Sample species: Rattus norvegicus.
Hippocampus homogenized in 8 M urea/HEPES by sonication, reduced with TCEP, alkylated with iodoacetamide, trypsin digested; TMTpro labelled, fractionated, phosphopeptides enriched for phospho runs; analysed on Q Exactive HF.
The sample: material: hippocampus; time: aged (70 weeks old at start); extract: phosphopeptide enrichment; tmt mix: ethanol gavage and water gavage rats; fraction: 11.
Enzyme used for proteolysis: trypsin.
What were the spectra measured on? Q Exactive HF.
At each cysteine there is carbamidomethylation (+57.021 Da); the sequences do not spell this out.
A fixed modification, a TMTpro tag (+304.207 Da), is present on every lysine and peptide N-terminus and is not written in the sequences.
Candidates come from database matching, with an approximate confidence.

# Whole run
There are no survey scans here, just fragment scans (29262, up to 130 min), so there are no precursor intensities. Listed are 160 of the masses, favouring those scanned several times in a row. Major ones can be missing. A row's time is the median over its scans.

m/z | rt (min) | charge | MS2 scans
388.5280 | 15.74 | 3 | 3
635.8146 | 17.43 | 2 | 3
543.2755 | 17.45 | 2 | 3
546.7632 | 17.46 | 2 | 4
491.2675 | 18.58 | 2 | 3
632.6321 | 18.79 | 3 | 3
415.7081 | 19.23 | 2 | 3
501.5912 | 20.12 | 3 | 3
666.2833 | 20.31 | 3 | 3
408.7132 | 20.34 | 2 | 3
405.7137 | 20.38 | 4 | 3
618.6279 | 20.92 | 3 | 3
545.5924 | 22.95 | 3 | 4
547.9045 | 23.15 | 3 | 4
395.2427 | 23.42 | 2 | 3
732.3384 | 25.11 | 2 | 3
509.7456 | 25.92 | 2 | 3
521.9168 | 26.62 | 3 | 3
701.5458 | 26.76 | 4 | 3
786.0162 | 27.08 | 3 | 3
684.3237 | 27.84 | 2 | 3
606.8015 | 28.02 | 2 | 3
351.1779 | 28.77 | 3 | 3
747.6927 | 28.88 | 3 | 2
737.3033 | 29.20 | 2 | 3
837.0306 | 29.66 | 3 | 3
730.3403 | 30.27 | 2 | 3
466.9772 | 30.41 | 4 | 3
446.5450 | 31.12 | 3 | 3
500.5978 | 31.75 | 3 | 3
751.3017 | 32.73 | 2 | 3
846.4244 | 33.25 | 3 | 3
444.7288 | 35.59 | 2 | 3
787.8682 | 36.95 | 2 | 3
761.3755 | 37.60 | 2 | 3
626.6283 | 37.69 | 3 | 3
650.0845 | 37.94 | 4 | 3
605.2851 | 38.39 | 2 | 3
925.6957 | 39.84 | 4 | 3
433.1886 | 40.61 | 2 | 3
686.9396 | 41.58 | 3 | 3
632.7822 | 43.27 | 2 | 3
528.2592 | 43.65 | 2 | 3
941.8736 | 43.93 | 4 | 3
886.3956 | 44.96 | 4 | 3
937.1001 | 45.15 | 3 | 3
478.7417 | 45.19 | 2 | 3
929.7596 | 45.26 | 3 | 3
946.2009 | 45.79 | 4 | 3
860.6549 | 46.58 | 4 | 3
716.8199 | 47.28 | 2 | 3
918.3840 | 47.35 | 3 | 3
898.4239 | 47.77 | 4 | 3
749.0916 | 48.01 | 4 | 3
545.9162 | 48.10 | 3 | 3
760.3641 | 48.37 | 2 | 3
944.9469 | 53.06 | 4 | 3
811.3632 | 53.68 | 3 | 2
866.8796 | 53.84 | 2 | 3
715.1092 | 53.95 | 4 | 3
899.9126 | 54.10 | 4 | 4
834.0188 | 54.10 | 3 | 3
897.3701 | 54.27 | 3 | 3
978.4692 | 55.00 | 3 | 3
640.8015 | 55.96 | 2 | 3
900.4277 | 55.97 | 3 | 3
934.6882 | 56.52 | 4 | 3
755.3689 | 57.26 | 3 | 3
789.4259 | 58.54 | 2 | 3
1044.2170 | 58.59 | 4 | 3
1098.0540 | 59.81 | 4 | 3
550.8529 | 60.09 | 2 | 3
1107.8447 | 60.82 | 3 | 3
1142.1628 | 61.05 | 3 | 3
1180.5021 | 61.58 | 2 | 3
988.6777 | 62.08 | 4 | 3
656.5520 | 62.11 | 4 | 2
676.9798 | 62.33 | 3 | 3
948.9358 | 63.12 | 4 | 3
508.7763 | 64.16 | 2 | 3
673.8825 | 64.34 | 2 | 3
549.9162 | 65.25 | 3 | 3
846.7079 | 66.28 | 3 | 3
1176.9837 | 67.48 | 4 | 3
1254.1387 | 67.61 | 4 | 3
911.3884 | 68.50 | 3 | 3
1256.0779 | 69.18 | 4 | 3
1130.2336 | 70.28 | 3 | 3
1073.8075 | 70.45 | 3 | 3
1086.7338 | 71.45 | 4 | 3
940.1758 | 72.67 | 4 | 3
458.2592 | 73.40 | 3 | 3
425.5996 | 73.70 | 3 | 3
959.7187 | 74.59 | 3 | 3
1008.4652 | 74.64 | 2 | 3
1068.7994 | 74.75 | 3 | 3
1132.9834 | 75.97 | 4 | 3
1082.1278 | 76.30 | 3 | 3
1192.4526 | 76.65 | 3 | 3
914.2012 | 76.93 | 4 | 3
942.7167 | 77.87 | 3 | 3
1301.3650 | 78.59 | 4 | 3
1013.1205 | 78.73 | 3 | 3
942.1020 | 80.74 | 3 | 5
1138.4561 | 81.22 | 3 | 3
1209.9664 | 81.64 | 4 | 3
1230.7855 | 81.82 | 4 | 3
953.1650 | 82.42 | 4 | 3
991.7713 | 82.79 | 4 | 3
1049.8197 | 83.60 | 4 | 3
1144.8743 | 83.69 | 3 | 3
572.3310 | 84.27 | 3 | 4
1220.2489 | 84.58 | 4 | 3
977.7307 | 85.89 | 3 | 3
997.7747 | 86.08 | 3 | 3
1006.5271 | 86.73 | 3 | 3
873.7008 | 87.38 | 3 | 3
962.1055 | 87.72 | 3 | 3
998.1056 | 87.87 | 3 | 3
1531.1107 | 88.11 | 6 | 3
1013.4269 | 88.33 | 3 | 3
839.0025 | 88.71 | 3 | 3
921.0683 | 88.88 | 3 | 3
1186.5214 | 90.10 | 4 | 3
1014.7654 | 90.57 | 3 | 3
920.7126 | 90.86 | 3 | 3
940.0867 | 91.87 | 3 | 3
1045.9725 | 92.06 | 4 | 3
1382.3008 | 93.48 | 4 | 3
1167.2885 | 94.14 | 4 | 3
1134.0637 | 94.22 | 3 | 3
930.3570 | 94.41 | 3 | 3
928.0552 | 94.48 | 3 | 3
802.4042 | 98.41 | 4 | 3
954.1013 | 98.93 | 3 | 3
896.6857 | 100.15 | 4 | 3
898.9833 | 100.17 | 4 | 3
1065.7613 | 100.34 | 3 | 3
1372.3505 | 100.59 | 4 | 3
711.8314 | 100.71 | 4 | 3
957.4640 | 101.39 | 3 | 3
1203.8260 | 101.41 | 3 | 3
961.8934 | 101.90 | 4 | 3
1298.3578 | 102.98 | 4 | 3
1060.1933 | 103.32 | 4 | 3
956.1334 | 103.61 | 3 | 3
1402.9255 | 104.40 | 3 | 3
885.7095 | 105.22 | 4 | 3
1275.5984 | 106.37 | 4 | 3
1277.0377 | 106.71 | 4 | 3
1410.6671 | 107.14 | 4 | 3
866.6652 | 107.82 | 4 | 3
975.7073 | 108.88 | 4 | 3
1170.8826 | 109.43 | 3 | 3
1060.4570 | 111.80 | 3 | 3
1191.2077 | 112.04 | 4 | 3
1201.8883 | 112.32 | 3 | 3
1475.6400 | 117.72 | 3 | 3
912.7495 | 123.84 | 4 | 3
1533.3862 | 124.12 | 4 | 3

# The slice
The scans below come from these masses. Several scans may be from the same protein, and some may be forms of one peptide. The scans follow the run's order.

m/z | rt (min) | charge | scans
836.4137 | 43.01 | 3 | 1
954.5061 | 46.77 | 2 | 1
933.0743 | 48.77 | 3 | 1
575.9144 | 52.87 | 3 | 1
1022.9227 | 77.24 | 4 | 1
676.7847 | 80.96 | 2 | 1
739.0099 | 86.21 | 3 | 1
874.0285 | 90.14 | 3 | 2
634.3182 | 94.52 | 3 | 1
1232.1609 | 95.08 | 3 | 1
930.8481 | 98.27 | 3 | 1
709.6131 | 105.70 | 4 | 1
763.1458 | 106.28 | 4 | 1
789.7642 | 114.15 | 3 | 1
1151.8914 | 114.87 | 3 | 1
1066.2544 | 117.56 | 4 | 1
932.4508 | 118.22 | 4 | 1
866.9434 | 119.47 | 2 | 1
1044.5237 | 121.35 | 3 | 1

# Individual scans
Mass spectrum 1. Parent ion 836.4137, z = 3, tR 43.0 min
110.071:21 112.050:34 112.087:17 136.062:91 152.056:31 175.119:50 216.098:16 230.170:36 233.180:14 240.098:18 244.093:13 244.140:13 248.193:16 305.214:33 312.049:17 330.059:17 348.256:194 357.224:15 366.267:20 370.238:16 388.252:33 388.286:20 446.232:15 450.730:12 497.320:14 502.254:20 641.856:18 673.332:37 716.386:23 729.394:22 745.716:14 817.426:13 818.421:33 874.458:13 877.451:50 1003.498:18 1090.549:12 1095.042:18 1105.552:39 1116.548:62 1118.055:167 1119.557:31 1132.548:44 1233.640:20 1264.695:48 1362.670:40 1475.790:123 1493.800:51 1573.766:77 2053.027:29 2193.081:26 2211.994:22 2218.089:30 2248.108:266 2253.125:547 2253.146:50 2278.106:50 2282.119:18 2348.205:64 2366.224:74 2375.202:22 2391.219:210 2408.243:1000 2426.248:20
Fragment assignments: imm. R-NH3 at 112.087 | y1 at 175.119 | y2-H3PO4 at 244.140 | tag ion at 305.214 | y3-H3PO4 at 357.224 | y7-H3PO4^2 at 450.730 | b3^2 at 497.320 | b13-H3PO4^2 at 1118.055 | b11 at 2053.027
Candidate peptides:
- KQQEEEEEEERLS[Phospho]R [90%]

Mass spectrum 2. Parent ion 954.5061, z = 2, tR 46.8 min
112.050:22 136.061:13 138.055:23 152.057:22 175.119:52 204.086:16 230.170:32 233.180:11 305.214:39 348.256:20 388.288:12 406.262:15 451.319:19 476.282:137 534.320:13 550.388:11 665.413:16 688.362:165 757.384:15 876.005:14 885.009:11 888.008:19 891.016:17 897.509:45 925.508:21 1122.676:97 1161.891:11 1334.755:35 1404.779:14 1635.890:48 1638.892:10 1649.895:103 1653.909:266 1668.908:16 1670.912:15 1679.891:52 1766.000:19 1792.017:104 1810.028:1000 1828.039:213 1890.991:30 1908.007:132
Fragment assignments: y1 at 175.119 | tag ion at 305.214 | b1 at 406.262 | y4 at 476.282 | b2 at 534.320 | y6 at 688.362 | y7-H3PO4 at 757.384 | b5-H3PO4 at 1122.676 | b7-H3PO4 at 1334.755 | y10-H3PO4 at 1404.779 | precursor at 1908.007
Candidate peptides:
- TQSKS[Phospho]PDSTLR [98%]

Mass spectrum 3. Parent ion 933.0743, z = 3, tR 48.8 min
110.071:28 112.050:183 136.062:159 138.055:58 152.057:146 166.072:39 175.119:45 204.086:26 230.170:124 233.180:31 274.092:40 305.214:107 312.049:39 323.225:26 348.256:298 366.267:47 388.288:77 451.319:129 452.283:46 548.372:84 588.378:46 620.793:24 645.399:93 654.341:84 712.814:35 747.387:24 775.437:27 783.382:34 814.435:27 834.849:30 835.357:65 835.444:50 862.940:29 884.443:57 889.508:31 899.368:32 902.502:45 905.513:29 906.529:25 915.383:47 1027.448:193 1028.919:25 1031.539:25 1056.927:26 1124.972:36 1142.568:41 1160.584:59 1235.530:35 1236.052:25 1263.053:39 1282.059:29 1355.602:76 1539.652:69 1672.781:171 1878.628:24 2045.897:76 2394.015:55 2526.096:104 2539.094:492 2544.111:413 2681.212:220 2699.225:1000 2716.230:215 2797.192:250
Fragment assignments: imm. H at 110.071 | tag ion at 305.214 | y1 at 451.319 | b1 at 452.283 | y2 at 588.378 | b8^2 at 620.793 | y3 at 645.399 | b3 at 654.341 | b10-H3PO4^2 at 712.814 | b4 at 783.382 | b12-H3PO4^2 at 834.849 | b13-H3PO4^2 at 899.368 | y6 at 902.502 | b6 at 1027.448 | y7 at 1031.539 | y8-H2O at 1142.568 | y8 at 1160.584 | b9 at 1355.602 | b11-H3PO4 at 1539.652 | y13-H3PO4 at 1672.781 | y16-H3PO4 at 2045.897 | precursor at 2797.192
Candidate peptides:
- FSDEEDGRDS[Phospho]DEEGAEGHK [99%]

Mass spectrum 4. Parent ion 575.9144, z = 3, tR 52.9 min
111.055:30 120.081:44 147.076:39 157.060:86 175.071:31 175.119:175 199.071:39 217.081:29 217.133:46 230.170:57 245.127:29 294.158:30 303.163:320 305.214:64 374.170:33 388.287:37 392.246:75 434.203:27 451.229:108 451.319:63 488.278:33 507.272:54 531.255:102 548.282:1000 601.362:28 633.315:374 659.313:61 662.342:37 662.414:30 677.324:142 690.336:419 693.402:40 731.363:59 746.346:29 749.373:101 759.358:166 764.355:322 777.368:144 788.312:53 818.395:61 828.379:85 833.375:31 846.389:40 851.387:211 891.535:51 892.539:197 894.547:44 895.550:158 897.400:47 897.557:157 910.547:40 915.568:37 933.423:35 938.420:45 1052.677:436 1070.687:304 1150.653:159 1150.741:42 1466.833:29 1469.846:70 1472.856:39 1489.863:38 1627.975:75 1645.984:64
Fragment assignments: imm. F at 120.081 | SS-CO internal at 147.076 | SS-H2O internal at 157.060 | SS internal at 175.071 | y1 at 175.119 | SE-H2O internal at 199.071 | SE internal at 217.081 | PF-CO internal at 217.133 | PF internal at 245.127 | tag ion at 305.214 | y6-NH3^2 at 374.170 | b1 at 392.246 | y3-NH3 at 434.203 | y3 at 451.229 | b2 at 507.272 | y4-NH3 at 531.255 | y4 at 548.282 | b4-H3PO4 at 633.315 | y5-H2O at 659.313 | y5 at 677.324 | b5-H3PO4 at 690.336 | y6-H2O at 746.346 | y6 at 764.355 | b6-H3PO4 at 777.368 | b5 at 788.312 | y7-H2O at 833.375 | y7 at 851.387 | y8 at 938.420
Candidate peptides:
- SDS[Phospho]GGSSSEPFER [99%]

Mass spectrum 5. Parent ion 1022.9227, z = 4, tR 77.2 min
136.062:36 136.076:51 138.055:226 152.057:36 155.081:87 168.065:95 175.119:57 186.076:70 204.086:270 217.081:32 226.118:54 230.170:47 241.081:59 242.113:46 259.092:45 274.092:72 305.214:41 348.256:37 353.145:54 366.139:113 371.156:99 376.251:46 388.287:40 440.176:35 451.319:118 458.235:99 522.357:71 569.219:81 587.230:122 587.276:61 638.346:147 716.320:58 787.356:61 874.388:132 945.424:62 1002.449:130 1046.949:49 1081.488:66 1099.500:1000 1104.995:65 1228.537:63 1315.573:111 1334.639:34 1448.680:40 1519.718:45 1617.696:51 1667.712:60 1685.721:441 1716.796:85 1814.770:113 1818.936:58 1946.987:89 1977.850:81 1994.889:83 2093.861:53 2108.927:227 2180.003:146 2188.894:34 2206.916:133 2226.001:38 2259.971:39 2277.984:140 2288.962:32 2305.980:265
Fragment assignments: imm. Y at 136.076 | PG internal at 155.081 | y1 at 175.119 | SE internal at 217.081 | PGA internal at 226.118 | EE-H2O internal at 241.081 | PGS internal at 242.113 | EE internal at 259.092 | tag ion at 305.214 | a1 at 348.256 | PGSE internal at 371.156 | b1 at 376.251 | y4 at 458.235 | PGSESE internal at 587.230 | y5 at 587.276 | b3 at 638.346 | y6 at 716.320 | y7 at 787.356 | y8 at 874.388 | y9 at 945.424 | y10 at 1002.449 | y11-H2O at 1081.488 | y11 at 1099.500 | y12 at 1228.537 | y13 at 1315.573 | b11-H3PO4 at 1334.639 | b12-H3PO4 at 1448.680 | b13-H3PO4 at 1519.718 | b13 at 1617.696 | y17-H2O at 1667.712 | y17 at 1685.721 | b15-H3PO4 at 1814.770 | b16-H3PO4 at 1977.850 | b18-H3PO4 at 2206.916 | b19-H3PO4 at 2305.980
Candidate peptides:
- AFDGGEGNRGS[Phospho]NAS[Phospho]QYDNVPGSESEPGASAEEGPER [95%]

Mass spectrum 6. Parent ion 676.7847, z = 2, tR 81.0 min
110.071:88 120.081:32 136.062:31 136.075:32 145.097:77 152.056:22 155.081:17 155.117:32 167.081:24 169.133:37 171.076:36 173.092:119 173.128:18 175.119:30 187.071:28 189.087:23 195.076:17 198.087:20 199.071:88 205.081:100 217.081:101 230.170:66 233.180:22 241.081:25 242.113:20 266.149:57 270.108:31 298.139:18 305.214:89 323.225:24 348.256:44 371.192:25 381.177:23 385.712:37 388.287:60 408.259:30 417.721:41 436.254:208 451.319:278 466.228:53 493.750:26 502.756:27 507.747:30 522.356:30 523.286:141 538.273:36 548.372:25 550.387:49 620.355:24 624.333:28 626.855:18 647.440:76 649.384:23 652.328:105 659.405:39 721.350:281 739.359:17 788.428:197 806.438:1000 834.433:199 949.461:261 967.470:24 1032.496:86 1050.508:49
Fragment assignments: y2-H2O at 187.071 | y2 at 205.081 | tag ion at 305.214 | a1 at 408.259 | b1 at 436.254 | b2 at 523.286 | a3 at 624.333 | b3 at 652.328 | b4-H3PO4 at 721.350 | b5-H3PO4 at 834.433 | b6-H3PO4 at 949.461 | b7-H3PO4 at 1050.508
Candidate peptides:
- MSES[Phospho]LDTAD [75%]
- MSESLDT[Phospho]AD [25%]
Too few site-determining ions to place the modification firmly.

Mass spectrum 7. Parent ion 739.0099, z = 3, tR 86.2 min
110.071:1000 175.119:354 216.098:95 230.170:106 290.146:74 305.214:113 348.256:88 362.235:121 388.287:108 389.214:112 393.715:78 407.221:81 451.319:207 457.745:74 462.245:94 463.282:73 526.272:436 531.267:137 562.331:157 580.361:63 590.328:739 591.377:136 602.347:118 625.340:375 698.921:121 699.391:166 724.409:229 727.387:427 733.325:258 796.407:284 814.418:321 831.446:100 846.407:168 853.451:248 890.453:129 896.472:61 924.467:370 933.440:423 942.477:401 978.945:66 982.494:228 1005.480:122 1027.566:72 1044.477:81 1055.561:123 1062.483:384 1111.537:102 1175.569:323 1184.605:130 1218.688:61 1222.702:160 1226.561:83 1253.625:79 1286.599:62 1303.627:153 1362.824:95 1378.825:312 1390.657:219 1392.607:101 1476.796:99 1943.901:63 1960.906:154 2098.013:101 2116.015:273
Fragment assignments: imm. H at 110.071 | y1 at 175.119 | SQ internal at 216.098 | tag ion at 305.214 | b1 at 362.235 | y3 at 462.245 | y4-H3PO4 at 531.267 | a3 at 562.331 | b3 at 590.328 | a4 at 699.391 | b4 at 727.387 | b5-H2O at 796.407 | b5 at 814.418 | y7-H3PO4 at 846.407 | b6-H2O at 924.467 | y8-H3PO4 at 933.440 | b6 at 942.477 | a7 at 1027.566 | b7 at 1055.561 | y9-H3PO4 at 1062.483 | y10-H3PO4 at 1175.569 | b8 at 1184.605 | b9-H2O at 1253.625 | y11-H3PO4 at 1303.627 | y12-H3PO4 at 1390.657
Candidate peptides:
- GPMHSQLESLSDS[Phospho]WTR [95%]

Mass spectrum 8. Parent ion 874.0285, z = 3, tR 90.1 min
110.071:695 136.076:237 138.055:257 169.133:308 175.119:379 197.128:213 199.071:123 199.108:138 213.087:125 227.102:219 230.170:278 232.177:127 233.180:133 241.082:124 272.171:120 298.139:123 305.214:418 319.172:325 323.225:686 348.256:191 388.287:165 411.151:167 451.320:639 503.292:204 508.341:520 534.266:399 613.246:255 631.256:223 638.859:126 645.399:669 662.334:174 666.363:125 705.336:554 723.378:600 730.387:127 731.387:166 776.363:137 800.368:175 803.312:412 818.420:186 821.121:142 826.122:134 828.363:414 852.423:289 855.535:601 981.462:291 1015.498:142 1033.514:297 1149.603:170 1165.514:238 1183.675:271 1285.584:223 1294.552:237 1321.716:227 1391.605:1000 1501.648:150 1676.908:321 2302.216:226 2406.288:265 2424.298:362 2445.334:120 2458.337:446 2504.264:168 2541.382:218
Fragment assignments: imm. Y at 136.076 | y1 at 175.119 | tag ion at 305.214 | y3 at 319.172 | y5 at 503.292 | y6 at 666.363 | b4-H3PO4 at 705.336 | y7 at 723.378 | b4 at 803.312 | b5-H3PO4 at 818.420 | y8 at 852.423 | y9 at 981.462 | b7-H3PO4 at 1033.514 | y11-H3PO4 at 1165.514 | y12-H3PO4 at 1294.552 | y13-H3PO4 at 1391.605
Candidate peptides:
- SES[Phospho]DLSQPES[Phospho]DEEGYALSGR [70%]
- S[Phospho]ESDLSQPES[Phospho]DEEGYALSGR [25%]
Too few site-determining ions to place the modification firmly.

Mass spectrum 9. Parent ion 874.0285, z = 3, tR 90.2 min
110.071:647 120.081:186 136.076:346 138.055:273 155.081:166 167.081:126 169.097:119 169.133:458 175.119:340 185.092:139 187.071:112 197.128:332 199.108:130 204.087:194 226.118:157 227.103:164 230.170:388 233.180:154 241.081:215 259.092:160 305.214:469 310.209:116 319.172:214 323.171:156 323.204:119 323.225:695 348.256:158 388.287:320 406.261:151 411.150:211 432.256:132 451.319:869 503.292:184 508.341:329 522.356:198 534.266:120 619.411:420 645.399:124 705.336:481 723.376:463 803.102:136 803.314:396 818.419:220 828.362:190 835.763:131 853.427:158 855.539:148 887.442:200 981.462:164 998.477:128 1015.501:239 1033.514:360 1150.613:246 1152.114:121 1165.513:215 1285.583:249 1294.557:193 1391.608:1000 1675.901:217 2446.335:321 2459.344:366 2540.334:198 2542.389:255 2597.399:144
Fragment assignments: imm. Y at 136.076 | y1 at 175.119 | tag ion at 305.214 | y3 at 319.172 | y4 at 432.256 | y5 at 503.292 | b4-H3PO4 at 705.336 | y7 at 723.376 | b4 at 803.314 | b5-H3PO4 at 818.419 | y9 at 981.462 | b7-H3PO4 at 1033.514 | y11-H3PO4 at 1165.513 | y12-H3PO4 at 1294.557 | y13-H3PO4 at 1391.608
Candidate peptides:
- SES[Phospho]DLSQPES[Phospho]DEEGYALSGR [60%]
- S[Phospho]ESDLSQPES[Phospho]DEEGYALSGR [35%]
Too few site-determining ions to place the modification firmly.

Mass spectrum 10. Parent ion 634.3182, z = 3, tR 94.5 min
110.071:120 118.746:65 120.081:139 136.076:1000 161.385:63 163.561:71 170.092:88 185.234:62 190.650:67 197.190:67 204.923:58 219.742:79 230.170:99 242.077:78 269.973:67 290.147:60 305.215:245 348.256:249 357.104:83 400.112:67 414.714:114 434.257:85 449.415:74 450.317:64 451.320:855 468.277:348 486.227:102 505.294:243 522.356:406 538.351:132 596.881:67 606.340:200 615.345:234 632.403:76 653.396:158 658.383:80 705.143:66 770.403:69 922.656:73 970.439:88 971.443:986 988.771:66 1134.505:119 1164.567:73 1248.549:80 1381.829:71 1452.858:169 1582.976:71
Fragment assignments: imm. F at 120.081 | imm. Y at 136.076 | DS[Dehydrated]G internal at 242.077 | tag ion at 305.215 | DS[Dehydrated]GD internal at 357.104 | y1 at 451.320 | b1 at 468.277 | y2 at 522.356 | b2 at 615.345 | y3 at 653.396 | b6 at 971.443 | b7 at 1134.505 | b8 at 1248.549
Candidate peptides:
- YFDS[Dehydrated]GDYNMAK [75%]
- YFD[Dehydrated]SGDYNMAK [5%]
- YFDSGD[Dehydrated]YNMAK [5%]
Too few site-determining ions to place the modification firmly.

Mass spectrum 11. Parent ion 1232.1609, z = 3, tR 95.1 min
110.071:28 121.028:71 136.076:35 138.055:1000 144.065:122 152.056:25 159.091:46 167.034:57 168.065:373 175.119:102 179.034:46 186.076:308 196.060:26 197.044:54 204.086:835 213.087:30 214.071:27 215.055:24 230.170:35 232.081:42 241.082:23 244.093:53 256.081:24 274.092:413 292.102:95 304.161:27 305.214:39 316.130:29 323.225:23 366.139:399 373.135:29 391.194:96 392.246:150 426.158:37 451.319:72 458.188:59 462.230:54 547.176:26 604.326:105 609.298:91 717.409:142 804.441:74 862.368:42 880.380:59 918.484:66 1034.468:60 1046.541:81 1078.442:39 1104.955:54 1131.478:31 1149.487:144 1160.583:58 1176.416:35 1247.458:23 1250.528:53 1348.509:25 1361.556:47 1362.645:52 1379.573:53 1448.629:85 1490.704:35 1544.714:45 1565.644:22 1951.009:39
Fragment assignments: imm. W at 159.091 | y1 at 175.119 | y2 at 304.161 | tag ion at 305.214 | NEE internal at 373.135 | y3 at 391.194 | b1 at 392.246 | y4 at 462.230 | b3 at 604.326 | y5 at 609.298 | b4 at 717.409 | b5 at 804.441 | y8-H3PO4 at 880.380 | b6 at 918.484 | b7 at 1046.541 | b8 at 1160.583 | y10-H3PO4 at 1176.416 | y11-H3PO4 at 1247.458 | y12-H3PO4 at 1348.509 | b10 at 1362.645 | b11 at 1490.704 | b12-NH3 at 1544.714
Candidate peptides:
- SPDLSNQNSDQANEEWETAS[Phospho]ESS[Phospho]DFASER [50%]
- SPDLSNQNSDQANEEWETAS[Phospho]ES[Phospho]SDFASER [45%]
Too few site-determining ions to place the modification firmly.

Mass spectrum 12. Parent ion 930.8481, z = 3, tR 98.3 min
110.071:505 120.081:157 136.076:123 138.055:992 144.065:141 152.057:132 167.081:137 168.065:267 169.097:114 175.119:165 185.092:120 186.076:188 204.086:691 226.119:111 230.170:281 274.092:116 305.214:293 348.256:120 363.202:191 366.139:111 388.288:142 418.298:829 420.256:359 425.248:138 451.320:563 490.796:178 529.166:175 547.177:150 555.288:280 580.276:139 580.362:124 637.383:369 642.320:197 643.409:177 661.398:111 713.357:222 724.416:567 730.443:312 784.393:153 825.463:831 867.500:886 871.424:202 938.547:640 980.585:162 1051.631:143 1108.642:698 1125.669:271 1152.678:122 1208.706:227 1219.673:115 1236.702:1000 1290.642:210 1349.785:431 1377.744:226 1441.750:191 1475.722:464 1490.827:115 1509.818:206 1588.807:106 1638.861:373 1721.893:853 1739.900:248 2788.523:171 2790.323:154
Fragment assignments: imm. H at 110.071 | PQ internal at 226.119 | tag ion at 305.214 | b1 at 418.298 | b5-H2O^2 at 425.248 | y1 at 451.320 | b6^2 at 490.796 | y2 at 580.362 | y3 at 637.383 | b3 at 643.409 | y4 at 724.416 | b4 at 730.443 | y5 at 825.463 | b5 at 867.500 | y6 at 938.547 | b6 at 980.585 | y7 at 1051.631 | b7 at 1108.642 | y8 at 1152.678 | a8 at 1208.706 | b8-NH3 at 1219.673 | b8 at 1236.702 | b9 at 1349.785 | y10 at 1441.750 | b10 at 1509.818 | b11 at 1638.861 | b12-H2O at 1721.893 | b12 at 1739.900
Candidate peptides:
- IPQSHIQQICETILTSGEK [99%]

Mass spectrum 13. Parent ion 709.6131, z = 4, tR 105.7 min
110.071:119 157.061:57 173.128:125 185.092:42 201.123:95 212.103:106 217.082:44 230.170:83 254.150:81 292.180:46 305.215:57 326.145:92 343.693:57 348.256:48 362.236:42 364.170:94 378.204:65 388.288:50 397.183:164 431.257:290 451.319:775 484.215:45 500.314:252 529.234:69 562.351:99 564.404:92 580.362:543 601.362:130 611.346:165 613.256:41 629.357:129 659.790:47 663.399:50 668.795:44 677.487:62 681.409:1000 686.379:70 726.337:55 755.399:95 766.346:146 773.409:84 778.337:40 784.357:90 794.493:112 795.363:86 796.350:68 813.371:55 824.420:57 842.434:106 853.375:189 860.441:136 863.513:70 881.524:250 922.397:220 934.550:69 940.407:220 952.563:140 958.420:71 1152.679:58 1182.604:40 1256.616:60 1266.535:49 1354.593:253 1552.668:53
Fragment assignments: LS-CO internal at 173.128 | SP internal at 185.092 | LS internal at 201.123 | PN internal at 212.103 | SE internal at 217.082 | tag ion at 305.215 | PNN internal at 326.145 | b1 at 362.236 | PNNA internal at 397.183 | b2-H3PO4 at 431.257 | y1 at 451.319 | PNNAS internal at 484.215 | b2 at 529.234 | y2-H2O at 562.351 | y2 at 580.362 | PNNASE internal at 613.256 | b4-H3PO4 at 629.357 | y3-H2O at 663.399 | y3 at 681.409 | b5-H3PO4 at 686.379 | b5-H2O at 766.346 | b6-H3PO4 at 773.409 | b5 at 784.357 | y4 at 794.493 | b6-H2O at 853.375 | b7-H3PO4 at 860.441 | y5-H2O at 863.513 | y5 at 881.524 | y6-H2O at 934.550 | b7-H2O at 940.407 | y6 at 952.563 | b7 at 958.420 | y8 at 1152.679 | b11-H3PO4 at 1256.616 | b10-NH3 at 1266.535 | b11 at 1354.593 | b13-H2O at 1552.668
Candidate peptides:
- GS[Phospho]PTGSSPNNASELSLASLTEK [99%]

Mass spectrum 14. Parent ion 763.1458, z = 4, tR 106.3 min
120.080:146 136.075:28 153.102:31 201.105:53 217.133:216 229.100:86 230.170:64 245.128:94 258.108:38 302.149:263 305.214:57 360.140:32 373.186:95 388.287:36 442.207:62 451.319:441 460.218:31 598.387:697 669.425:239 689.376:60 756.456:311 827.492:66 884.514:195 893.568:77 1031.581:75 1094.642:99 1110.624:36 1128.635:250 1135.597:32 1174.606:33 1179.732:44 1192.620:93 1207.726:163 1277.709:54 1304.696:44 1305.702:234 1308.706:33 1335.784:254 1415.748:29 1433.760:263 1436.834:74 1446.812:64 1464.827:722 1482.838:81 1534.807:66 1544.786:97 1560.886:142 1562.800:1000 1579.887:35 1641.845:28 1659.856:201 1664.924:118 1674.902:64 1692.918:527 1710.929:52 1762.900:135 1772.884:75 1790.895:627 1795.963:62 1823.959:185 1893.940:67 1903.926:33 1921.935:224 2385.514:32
Fragment assignments: imm. F at 120.080 | PM-CO internal at 201.105 | PF-CO internal at 217.133 | PM internal at 229.100 | PF internal at 245.128 | QE internal at 258.108 | PFG internal at 302.149 | tag ion at 305.214 | PMM internal at 360.140 | PFGA internal at 373.186 | y1 at 451.319 | PFGAS internal at 460.218 | y2 at 598.387 | y3 at 669.425 | y4 at 756.456 | y5 at 827.492 | y6 at 884.514 | b3-H3PO4 at 893.568 | y7 at 1031.581 | b6-H3PO4 at 1094.642 | y8-H2O at 1110.624 | y8 at 1128.635 | b5 at 1135.597 | b6-H2O at 1174.606 | b6 at 1192.620 | b7-H3PO4 at 1207.726 | a7 at 1277.709 | b7 at 1305.702 | b8-H3PO4 at 1335.784 | b8-H2O at 1415.748 | b8 at 1433.760 | b9-H3PO4 at 1464.827 | a9 at 1534.807 | b9-H2O at 1544.786 | b9 at 1562.800 | b10-H2O at 1641.845 | b10 at 1659.856 | b11-H3PO4 at 1692.918 | a11 at 1762.900 | b11-H2O at 1772.884 | b11 at 1790.895 | b12-H3PO4 at 1823.959 | a12 at 1893.940 | b12-H2O at 1903.926 | b12 at 1921.935
Candidate peptides:
- SKS[Phospho]GSGLQEPMMPFGASAFK [65%]
- SKSGS[Phospho]GLQEPMMPFGASAFK [15%]
- S[Phospho]KSGSGLQEPMMPFGASAFK [15%]
Too few site-determining ions to place the modification firmly.

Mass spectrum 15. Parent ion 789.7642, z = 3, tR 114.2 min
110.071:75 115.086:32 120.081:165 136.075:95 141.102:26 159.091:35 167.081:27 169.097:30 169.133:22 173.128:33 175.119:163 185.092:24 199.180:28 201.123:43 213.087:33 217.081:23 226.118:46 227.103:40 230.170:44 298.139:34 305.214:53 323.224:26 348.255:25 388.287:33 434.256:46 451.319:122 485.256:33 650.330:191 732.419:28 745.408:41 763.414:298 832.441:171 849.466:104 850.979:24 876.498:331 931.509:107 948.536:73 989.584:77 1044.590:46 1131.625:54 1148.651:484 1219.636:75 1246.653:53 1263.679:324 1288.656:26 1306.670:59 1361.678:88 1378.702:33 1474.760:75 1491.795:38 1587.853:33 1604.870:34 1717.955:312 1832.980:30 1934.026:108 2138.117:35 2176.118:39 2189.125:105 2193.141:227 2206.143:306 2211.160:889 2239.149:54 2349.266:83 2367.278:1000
Fragment assignments: imm. F at 120.081 | SL-CO internal at 173.128 | y1 at 175.119 | SL internal at 201.123 | TD internal at 217.081 | tag ion at 305.214 | b1 at 434.256 | y4-NH3 at 485.256 | b3 at 650.330 | b4-H2O at 745.408 | b4 at 763.414 | y7-NH3 at 832.441 | y7 at 849.466 | b5 at 876.498 | y8-NH3 at 931.509 | y8 at 948.536 | b6 at 989.584 | y9-NH3 at 1044.590 | y10-NH3 at 1131.625 | y10 at 1148.651 | b8 at 1219.636 | y11-NH3 at 1246.653 | y11 at 1263.679 | b9-H2O at 1288.656 | b9 at 1306.670 | y12-NH3 at 1361.678 | y12 at 1378.702 | y13-NH3 at 1474.760 | y13 at 1491.795 | b12-H2O at 1587.853 | y14 at 1604.870 | y15 at 1717.955 | y16 at 1832.980 | y17 at 1934.026 | precursor at 2367.278
Candidate peptides:
- ETDLLLDDSLVSLFGNRR [99%]

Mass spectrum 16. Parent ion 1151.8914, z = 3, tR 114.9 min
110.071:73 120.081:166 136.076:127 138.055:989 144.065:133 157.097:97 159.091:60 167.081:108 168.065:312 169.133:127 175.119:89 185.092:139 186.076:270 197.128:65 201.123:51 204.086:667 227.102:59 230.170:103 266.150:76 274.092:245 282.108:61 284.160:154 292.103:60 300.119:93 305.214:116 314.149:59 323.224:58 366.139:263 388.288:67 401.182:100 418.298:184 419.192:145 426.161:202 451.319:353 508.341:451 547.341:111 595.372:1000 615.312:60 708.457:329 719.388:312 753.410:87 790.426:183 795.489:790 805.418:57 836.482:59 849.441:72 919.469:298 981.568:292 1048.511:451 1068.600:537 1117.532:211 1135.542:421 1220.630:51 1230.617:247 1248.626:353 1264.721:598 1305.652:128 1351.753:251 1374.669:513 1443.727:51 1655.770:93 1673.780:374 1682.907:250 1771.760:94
Fragment assignments: imm. F at 120.081 | PS-CO internal at 157.097 | imm. W at 159.091 | PS-H2O internal at 167.081 | PV-CO internal at 169.133 | PS internal at 185.092 | PV internal at 197.128 | SL internal at 201.123 | SPV-H2O internal at 266.150 | PSD-H2O internal at 282.108 | SPV internal at 284.160 | PSD internal at 300.119 | tag ion at 305.214 | b1 at 418.298 | PSFS internal at 419.192 | y1 at 451.319 | y2 at 508.341 | b2 at 547.341 | y3 at 595.372 | PSFSPV internal at 615.312 | y4 at 708.457 | b4 at 719.388 | b5 at 790.426 | y5 at 795.489 | b6 at 919.469 | y6 at 981.568 | b7 at 1048.511 | y7 at 1068.600 | b8-H2O at 1117.532 | b8 at 1135.542 | a9 at 1220.630 | b9-H2O at 1230.617 | b9 at 1248.626 | y9 at 1264.721 | b10 at 1305.652 | y10 at 1351.753 | b11-H3PO4 at 1374.669 | b14-H3PO4 at 1673.780 | y13 at 1682.907 | b14 at 1771.760
Candidate peptides:
- LEGDAEESLGS[Phospho]PSDPSFSPVSWSISGK [90%]
- LEGDAEESLGSPS[Phospho]DPSFSPVSWSISGK [10%]
Too few site-determining ions to place the modification firmly.

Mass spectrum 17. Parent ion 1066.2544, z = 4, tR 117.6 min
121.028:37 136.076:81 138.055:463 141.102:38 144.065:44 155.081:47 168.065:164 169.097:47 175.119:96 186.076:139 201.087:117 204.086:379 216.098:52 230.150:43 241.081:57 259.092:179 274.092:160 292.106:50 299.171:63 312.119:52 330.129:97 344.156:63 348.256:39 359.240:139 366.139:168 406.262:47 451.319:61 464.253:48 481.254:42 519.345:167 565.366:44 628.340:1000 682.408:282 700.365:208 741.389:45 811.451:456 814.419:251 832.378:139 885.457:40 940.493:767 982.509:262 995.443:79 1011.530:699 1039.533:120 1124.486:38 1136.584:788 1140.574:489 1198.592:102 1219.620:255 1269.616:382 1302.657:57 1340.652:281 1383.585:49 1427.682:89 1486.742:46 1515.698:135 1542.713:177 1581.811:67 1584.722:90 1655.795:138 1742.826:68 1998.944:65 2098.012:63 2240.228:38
Fragment assignments: imm. Y at 136.076 | PA-CO internal at 141.102 | PG internal at 155.081 | PA internal at 169.097 | y1 at 175.119 | EA internal at 201.087 | SQ internal at 216.098 | EE-H2O internal at 241.081 | EE internal at 259.092 | QVA internal at 299.171 | EEA-H2O internal at 312.119 | EEA internal at 330.129 | SQQ internal at 344.156 | y3 at 359.240 | b1 at 406.262 | b2 at 519.345 | y6 at 628.340 | b3 at 682.408 | b4 at 811.451 | y7 at 814.419 | y8 at 885.457 | b5 at 940.493 | y9 at 982.509 | b6 at 1011.530 | y10 at 1039.533 | y11 at 1136.584 | b7 at 1140.574 | y12-H3PO4 at 1219.620 | b8 at 1269.616 | b9 at 1340.652 | b10 at 1427.682 | y14 at 1515.698 | b11 at 1542.713 | y15-H3PO4 at 1584.722 | b12 at 1655.795 | b13 at 1742.826 | b15 at 1998.944 | b16 at 2098.012
Candidate peptides:
- TLYEEAEEASDISQQVANLAIS[Phospho]PTT[Phospho]PGPAWPGDALR [98%]

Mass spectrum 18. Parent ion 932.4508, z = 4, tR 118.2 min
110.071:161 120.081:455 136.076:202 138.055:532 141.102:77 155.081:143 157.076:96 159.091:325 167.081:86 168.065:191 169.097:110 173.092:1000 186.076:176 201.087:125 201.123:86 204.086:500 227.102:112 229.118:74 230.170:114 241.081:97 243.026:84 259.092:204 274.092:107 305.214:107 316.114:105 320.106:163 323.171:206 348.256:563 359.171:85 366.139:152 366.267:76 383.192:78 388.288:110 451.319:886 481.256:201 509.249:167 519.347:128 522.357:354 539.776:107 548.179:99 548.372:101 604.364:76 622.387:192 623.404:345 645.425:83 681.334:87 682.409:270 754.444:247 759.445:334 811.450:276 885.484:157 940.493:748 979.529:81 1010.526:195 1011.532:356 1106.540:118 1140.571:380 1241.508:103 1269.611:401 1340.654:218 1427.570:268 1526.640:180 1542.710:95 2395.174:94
Fragment assignments: imm. Y at 136.076 | y2-H2O at 155.081 | imm. W at 159.091 | y2 at 173.092 | tag ion at 305.214 | PGPA internal at 323.171 | y3 at 359.171 | PGPAW internal at 509.249 | b2 at 519.347 | y7 at 681.334 | b3 at 682.409 | b4 at 811.450 | b5 at 940.493 | b6 at 1011.532 | b7 at 1140.571 | b8 at 1269.611 | b9 at 1340.654 | b11 at 1542.710
Candidate peptides:
- TLYEEAEEASDISQQVANLAIS[Phospho]PTTPGPAWPG [45%]
- TLYEEAEEASDISQQVANLAISPTT[Phospho]PGPAWPG [25%]
- TLYEEAEEASDIS[Phospho]QQVANLAISPTTPGPAWPG [10%]
- TLYEEAEEASDISQQVANLAISPT[Phospho]TPGPAWPG [5%]
Too few site-determining ions to place the modification firmly.

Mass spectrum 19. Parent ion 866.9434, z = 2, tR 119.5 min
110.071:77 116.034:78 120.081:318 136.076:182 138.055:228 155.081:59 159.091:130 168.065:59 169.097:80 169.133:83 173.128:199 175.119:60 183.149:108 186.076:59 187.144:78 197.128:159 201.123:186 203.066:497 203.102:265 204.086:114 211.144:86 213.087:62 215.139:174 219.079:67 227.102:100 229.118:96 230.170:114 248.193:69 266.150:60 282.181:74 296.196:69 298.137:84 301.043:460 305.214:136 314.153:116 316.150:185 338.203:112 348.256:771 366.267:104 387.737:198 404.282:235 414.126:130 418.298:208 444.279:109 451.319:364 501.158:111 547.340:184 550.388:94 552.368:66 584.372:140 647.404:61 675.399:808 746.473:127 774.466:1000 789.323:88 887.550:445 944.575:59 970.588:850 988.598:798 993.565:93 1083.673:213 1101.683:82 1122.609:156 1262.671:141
Fragment assignments: SL-CO internal at 173.128 | IT-CO internal at 187.144 | IT-H2O internal at 197.128 | SL internal at 201.123 | y2-H3PO4 at 203.066 | IT internal at 215.139 | MS internal at 219.079 | LD internal at 229.118 | y2 at 301.043 | tag ion at 305.214 | y3-H3PO4 at 316.150 | y3 at 414.126 | b1 at 418.298 | y4 at 501.158 | b2 at 547.340 | a3 at 647.404 | b3 at 675.399 | a4 at 746.473 | b4 at 774.466 | b5 at 887.550 | b6-H2O at 970.588 | b6 at 988.598 | b7-H2O at 1083.673 | b7 at 1101.683
Candidate peptides:
- LEQVITLMSLDS[Phospho] [95%]
- LEQVITLMS[Phospho]LDS [5%]
Too few site-determining ions to place the modification firmly.

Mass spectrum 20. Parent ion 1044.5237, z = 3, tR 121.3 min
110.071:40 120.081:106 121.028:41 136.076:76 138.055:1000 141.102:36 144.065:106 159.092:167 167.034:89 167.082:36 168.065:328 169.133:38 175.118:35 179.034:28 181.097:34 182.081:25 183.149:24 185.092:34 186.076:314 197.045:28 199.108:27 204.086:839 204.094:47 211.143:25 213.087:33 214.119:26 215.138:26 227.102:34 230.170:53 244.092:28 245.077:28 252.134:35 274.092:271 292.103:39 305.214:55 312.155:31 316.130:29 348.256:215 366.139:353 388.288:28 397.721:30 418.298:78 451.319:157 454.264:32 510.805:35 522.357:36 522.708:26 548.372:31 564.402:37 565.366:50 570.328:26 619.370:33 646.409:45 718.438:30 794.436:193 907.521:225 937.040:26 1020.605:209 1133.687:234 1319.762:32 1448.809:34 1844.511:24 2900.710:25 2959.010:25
Fragment assignments: imm. F at 120.081 | imm. Y at 136.076 | imm. W at 159.092 | y1 at 182.081 | tag ion at 305.214 | b1 at 418.298 | b2 at 565.366 | b4 at 794.436 | b5 at 907.521 | b6 at 1020.605 | b7 at 1133.687 | b8 at 1319.762 | b9 at 1448.809
Candidate peptides:
- IFNDLLLWEPTAPS[Phospho]PVETLENVSY [50%]
- IFNDLLLWEPTAPSPVETLENVS[Phospho]Y [15%]
- IFNDLLLWEPTAPSPVET[Phospho]LENVSY [10%]
- IFNDLLLWEPTAPSPVETLENVSY[Phospho] [5%]
Too few site-determining ions to place the modification firmly.

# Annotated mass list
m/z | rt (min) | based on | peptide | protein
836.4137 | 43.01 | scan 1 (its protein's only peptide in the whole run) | KQQEEEEEEERLS[Phospho]R | Chga (rests on one peptide)
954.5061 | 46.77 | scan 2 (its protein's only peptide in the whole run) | TQSKS[Phospho]PDSTLR | Mgrn1 (rests on one peptide)
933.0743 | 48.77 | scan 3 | FSDEEDGRDS[Phospho]DEEGAEGHK | Prrc2a
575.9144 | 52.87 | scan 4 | SDS[Phospho]GGSSSEPFER | Prrc2a
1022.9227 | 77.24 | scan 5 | AFDGGEGNRGS[Phospho]NAS[Phospho]QYDNVPGSESEPGASAEEGPER | Usp6nl
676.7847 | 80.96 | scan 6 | MSES[Phospho]LDTAD (site uncertain) | Rab3a
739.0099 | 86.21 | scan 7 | GPMHSQLESLSDS[Phospho]WTR | Herc1
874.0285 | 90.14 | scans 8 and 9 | SES[Phospho]DLSQPES[Phospho]DEEGYALSGR (site uncertain) | Herc1
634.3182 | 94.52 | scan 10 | YFDS[Dehydrated]GDYNMAK (site uncertain) | Arpp19 (or a close relative)
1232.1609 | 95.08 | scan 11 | SPDLSNQNSDQANEEWETAS[Phospho]ESS[Phospho]DFASER (site uncertain) | Prrc2a
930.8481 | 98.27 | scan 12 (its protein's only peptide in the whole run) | IPQSHIQQICETILTSGEK | Lancl1 (rests on one peptide)
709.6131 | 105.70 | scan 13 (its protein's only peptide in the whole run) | GS[Phospho]PTGSSPNNASELSLASLTEK | Specc1 (rests on one peptide)
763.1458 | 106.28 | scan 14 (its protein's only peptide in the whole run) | SKS[Phospho]GSGLQEPMMPFGASAFK (site uncertain) | Pak5 (rests on one peptide)
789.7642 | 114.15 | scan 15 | ETDLLLDDSLVSLFGNRR | Prdx5
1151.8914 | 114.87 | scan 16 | LEGDAEESLGS[Phospho]PSDPSFSPVSWSISGK (site uncertain) | Herc1
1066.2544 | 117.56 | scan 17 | TLYEEAEEASDISQQVANLAIS[Phospho]PTT[Phospho]PGPAWPGDALR | Ncdn
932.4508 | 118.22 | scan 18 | TLYEEAEEASDISQQVANLAIS[Phospho]PTTPGPAWPG (site uncertain) | Ncdn
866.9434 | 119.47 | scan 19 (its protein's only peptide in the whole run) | LEQVITLMSLDS[Phospho] (site uncertain) | Plxna4 (rests on one peptide)
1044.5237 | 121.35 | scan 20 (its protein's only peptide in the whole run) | IFNDLLLWEPTAPS[Phospho]PVETLENVSY (site uncertain) | Atg2b (rests on one peptide)

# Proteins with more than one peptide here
- Scans 3, 4 and 11: 3 peptides of Protein PRRC2A (Prrc2a, Q6MG48). These scans cover residues 341-359, 760-772 and 1307-1335 of its 2161 residues.
- Scans 7, 8, 9 and 16: 3 peptides of HECT and RLD domain containing E3 ubiquitin protein ligase family member 1 (Herc1, A0A0G2JTT6). These scans cover residues 1512-1531, 1546-1561 and 3481-3507 of its 4869 residues.
- Scans 17 and 18: 2 peptides of Neurochondrin (Ncdn, O35095). These scans cover residues 427-462 of its 729 residues.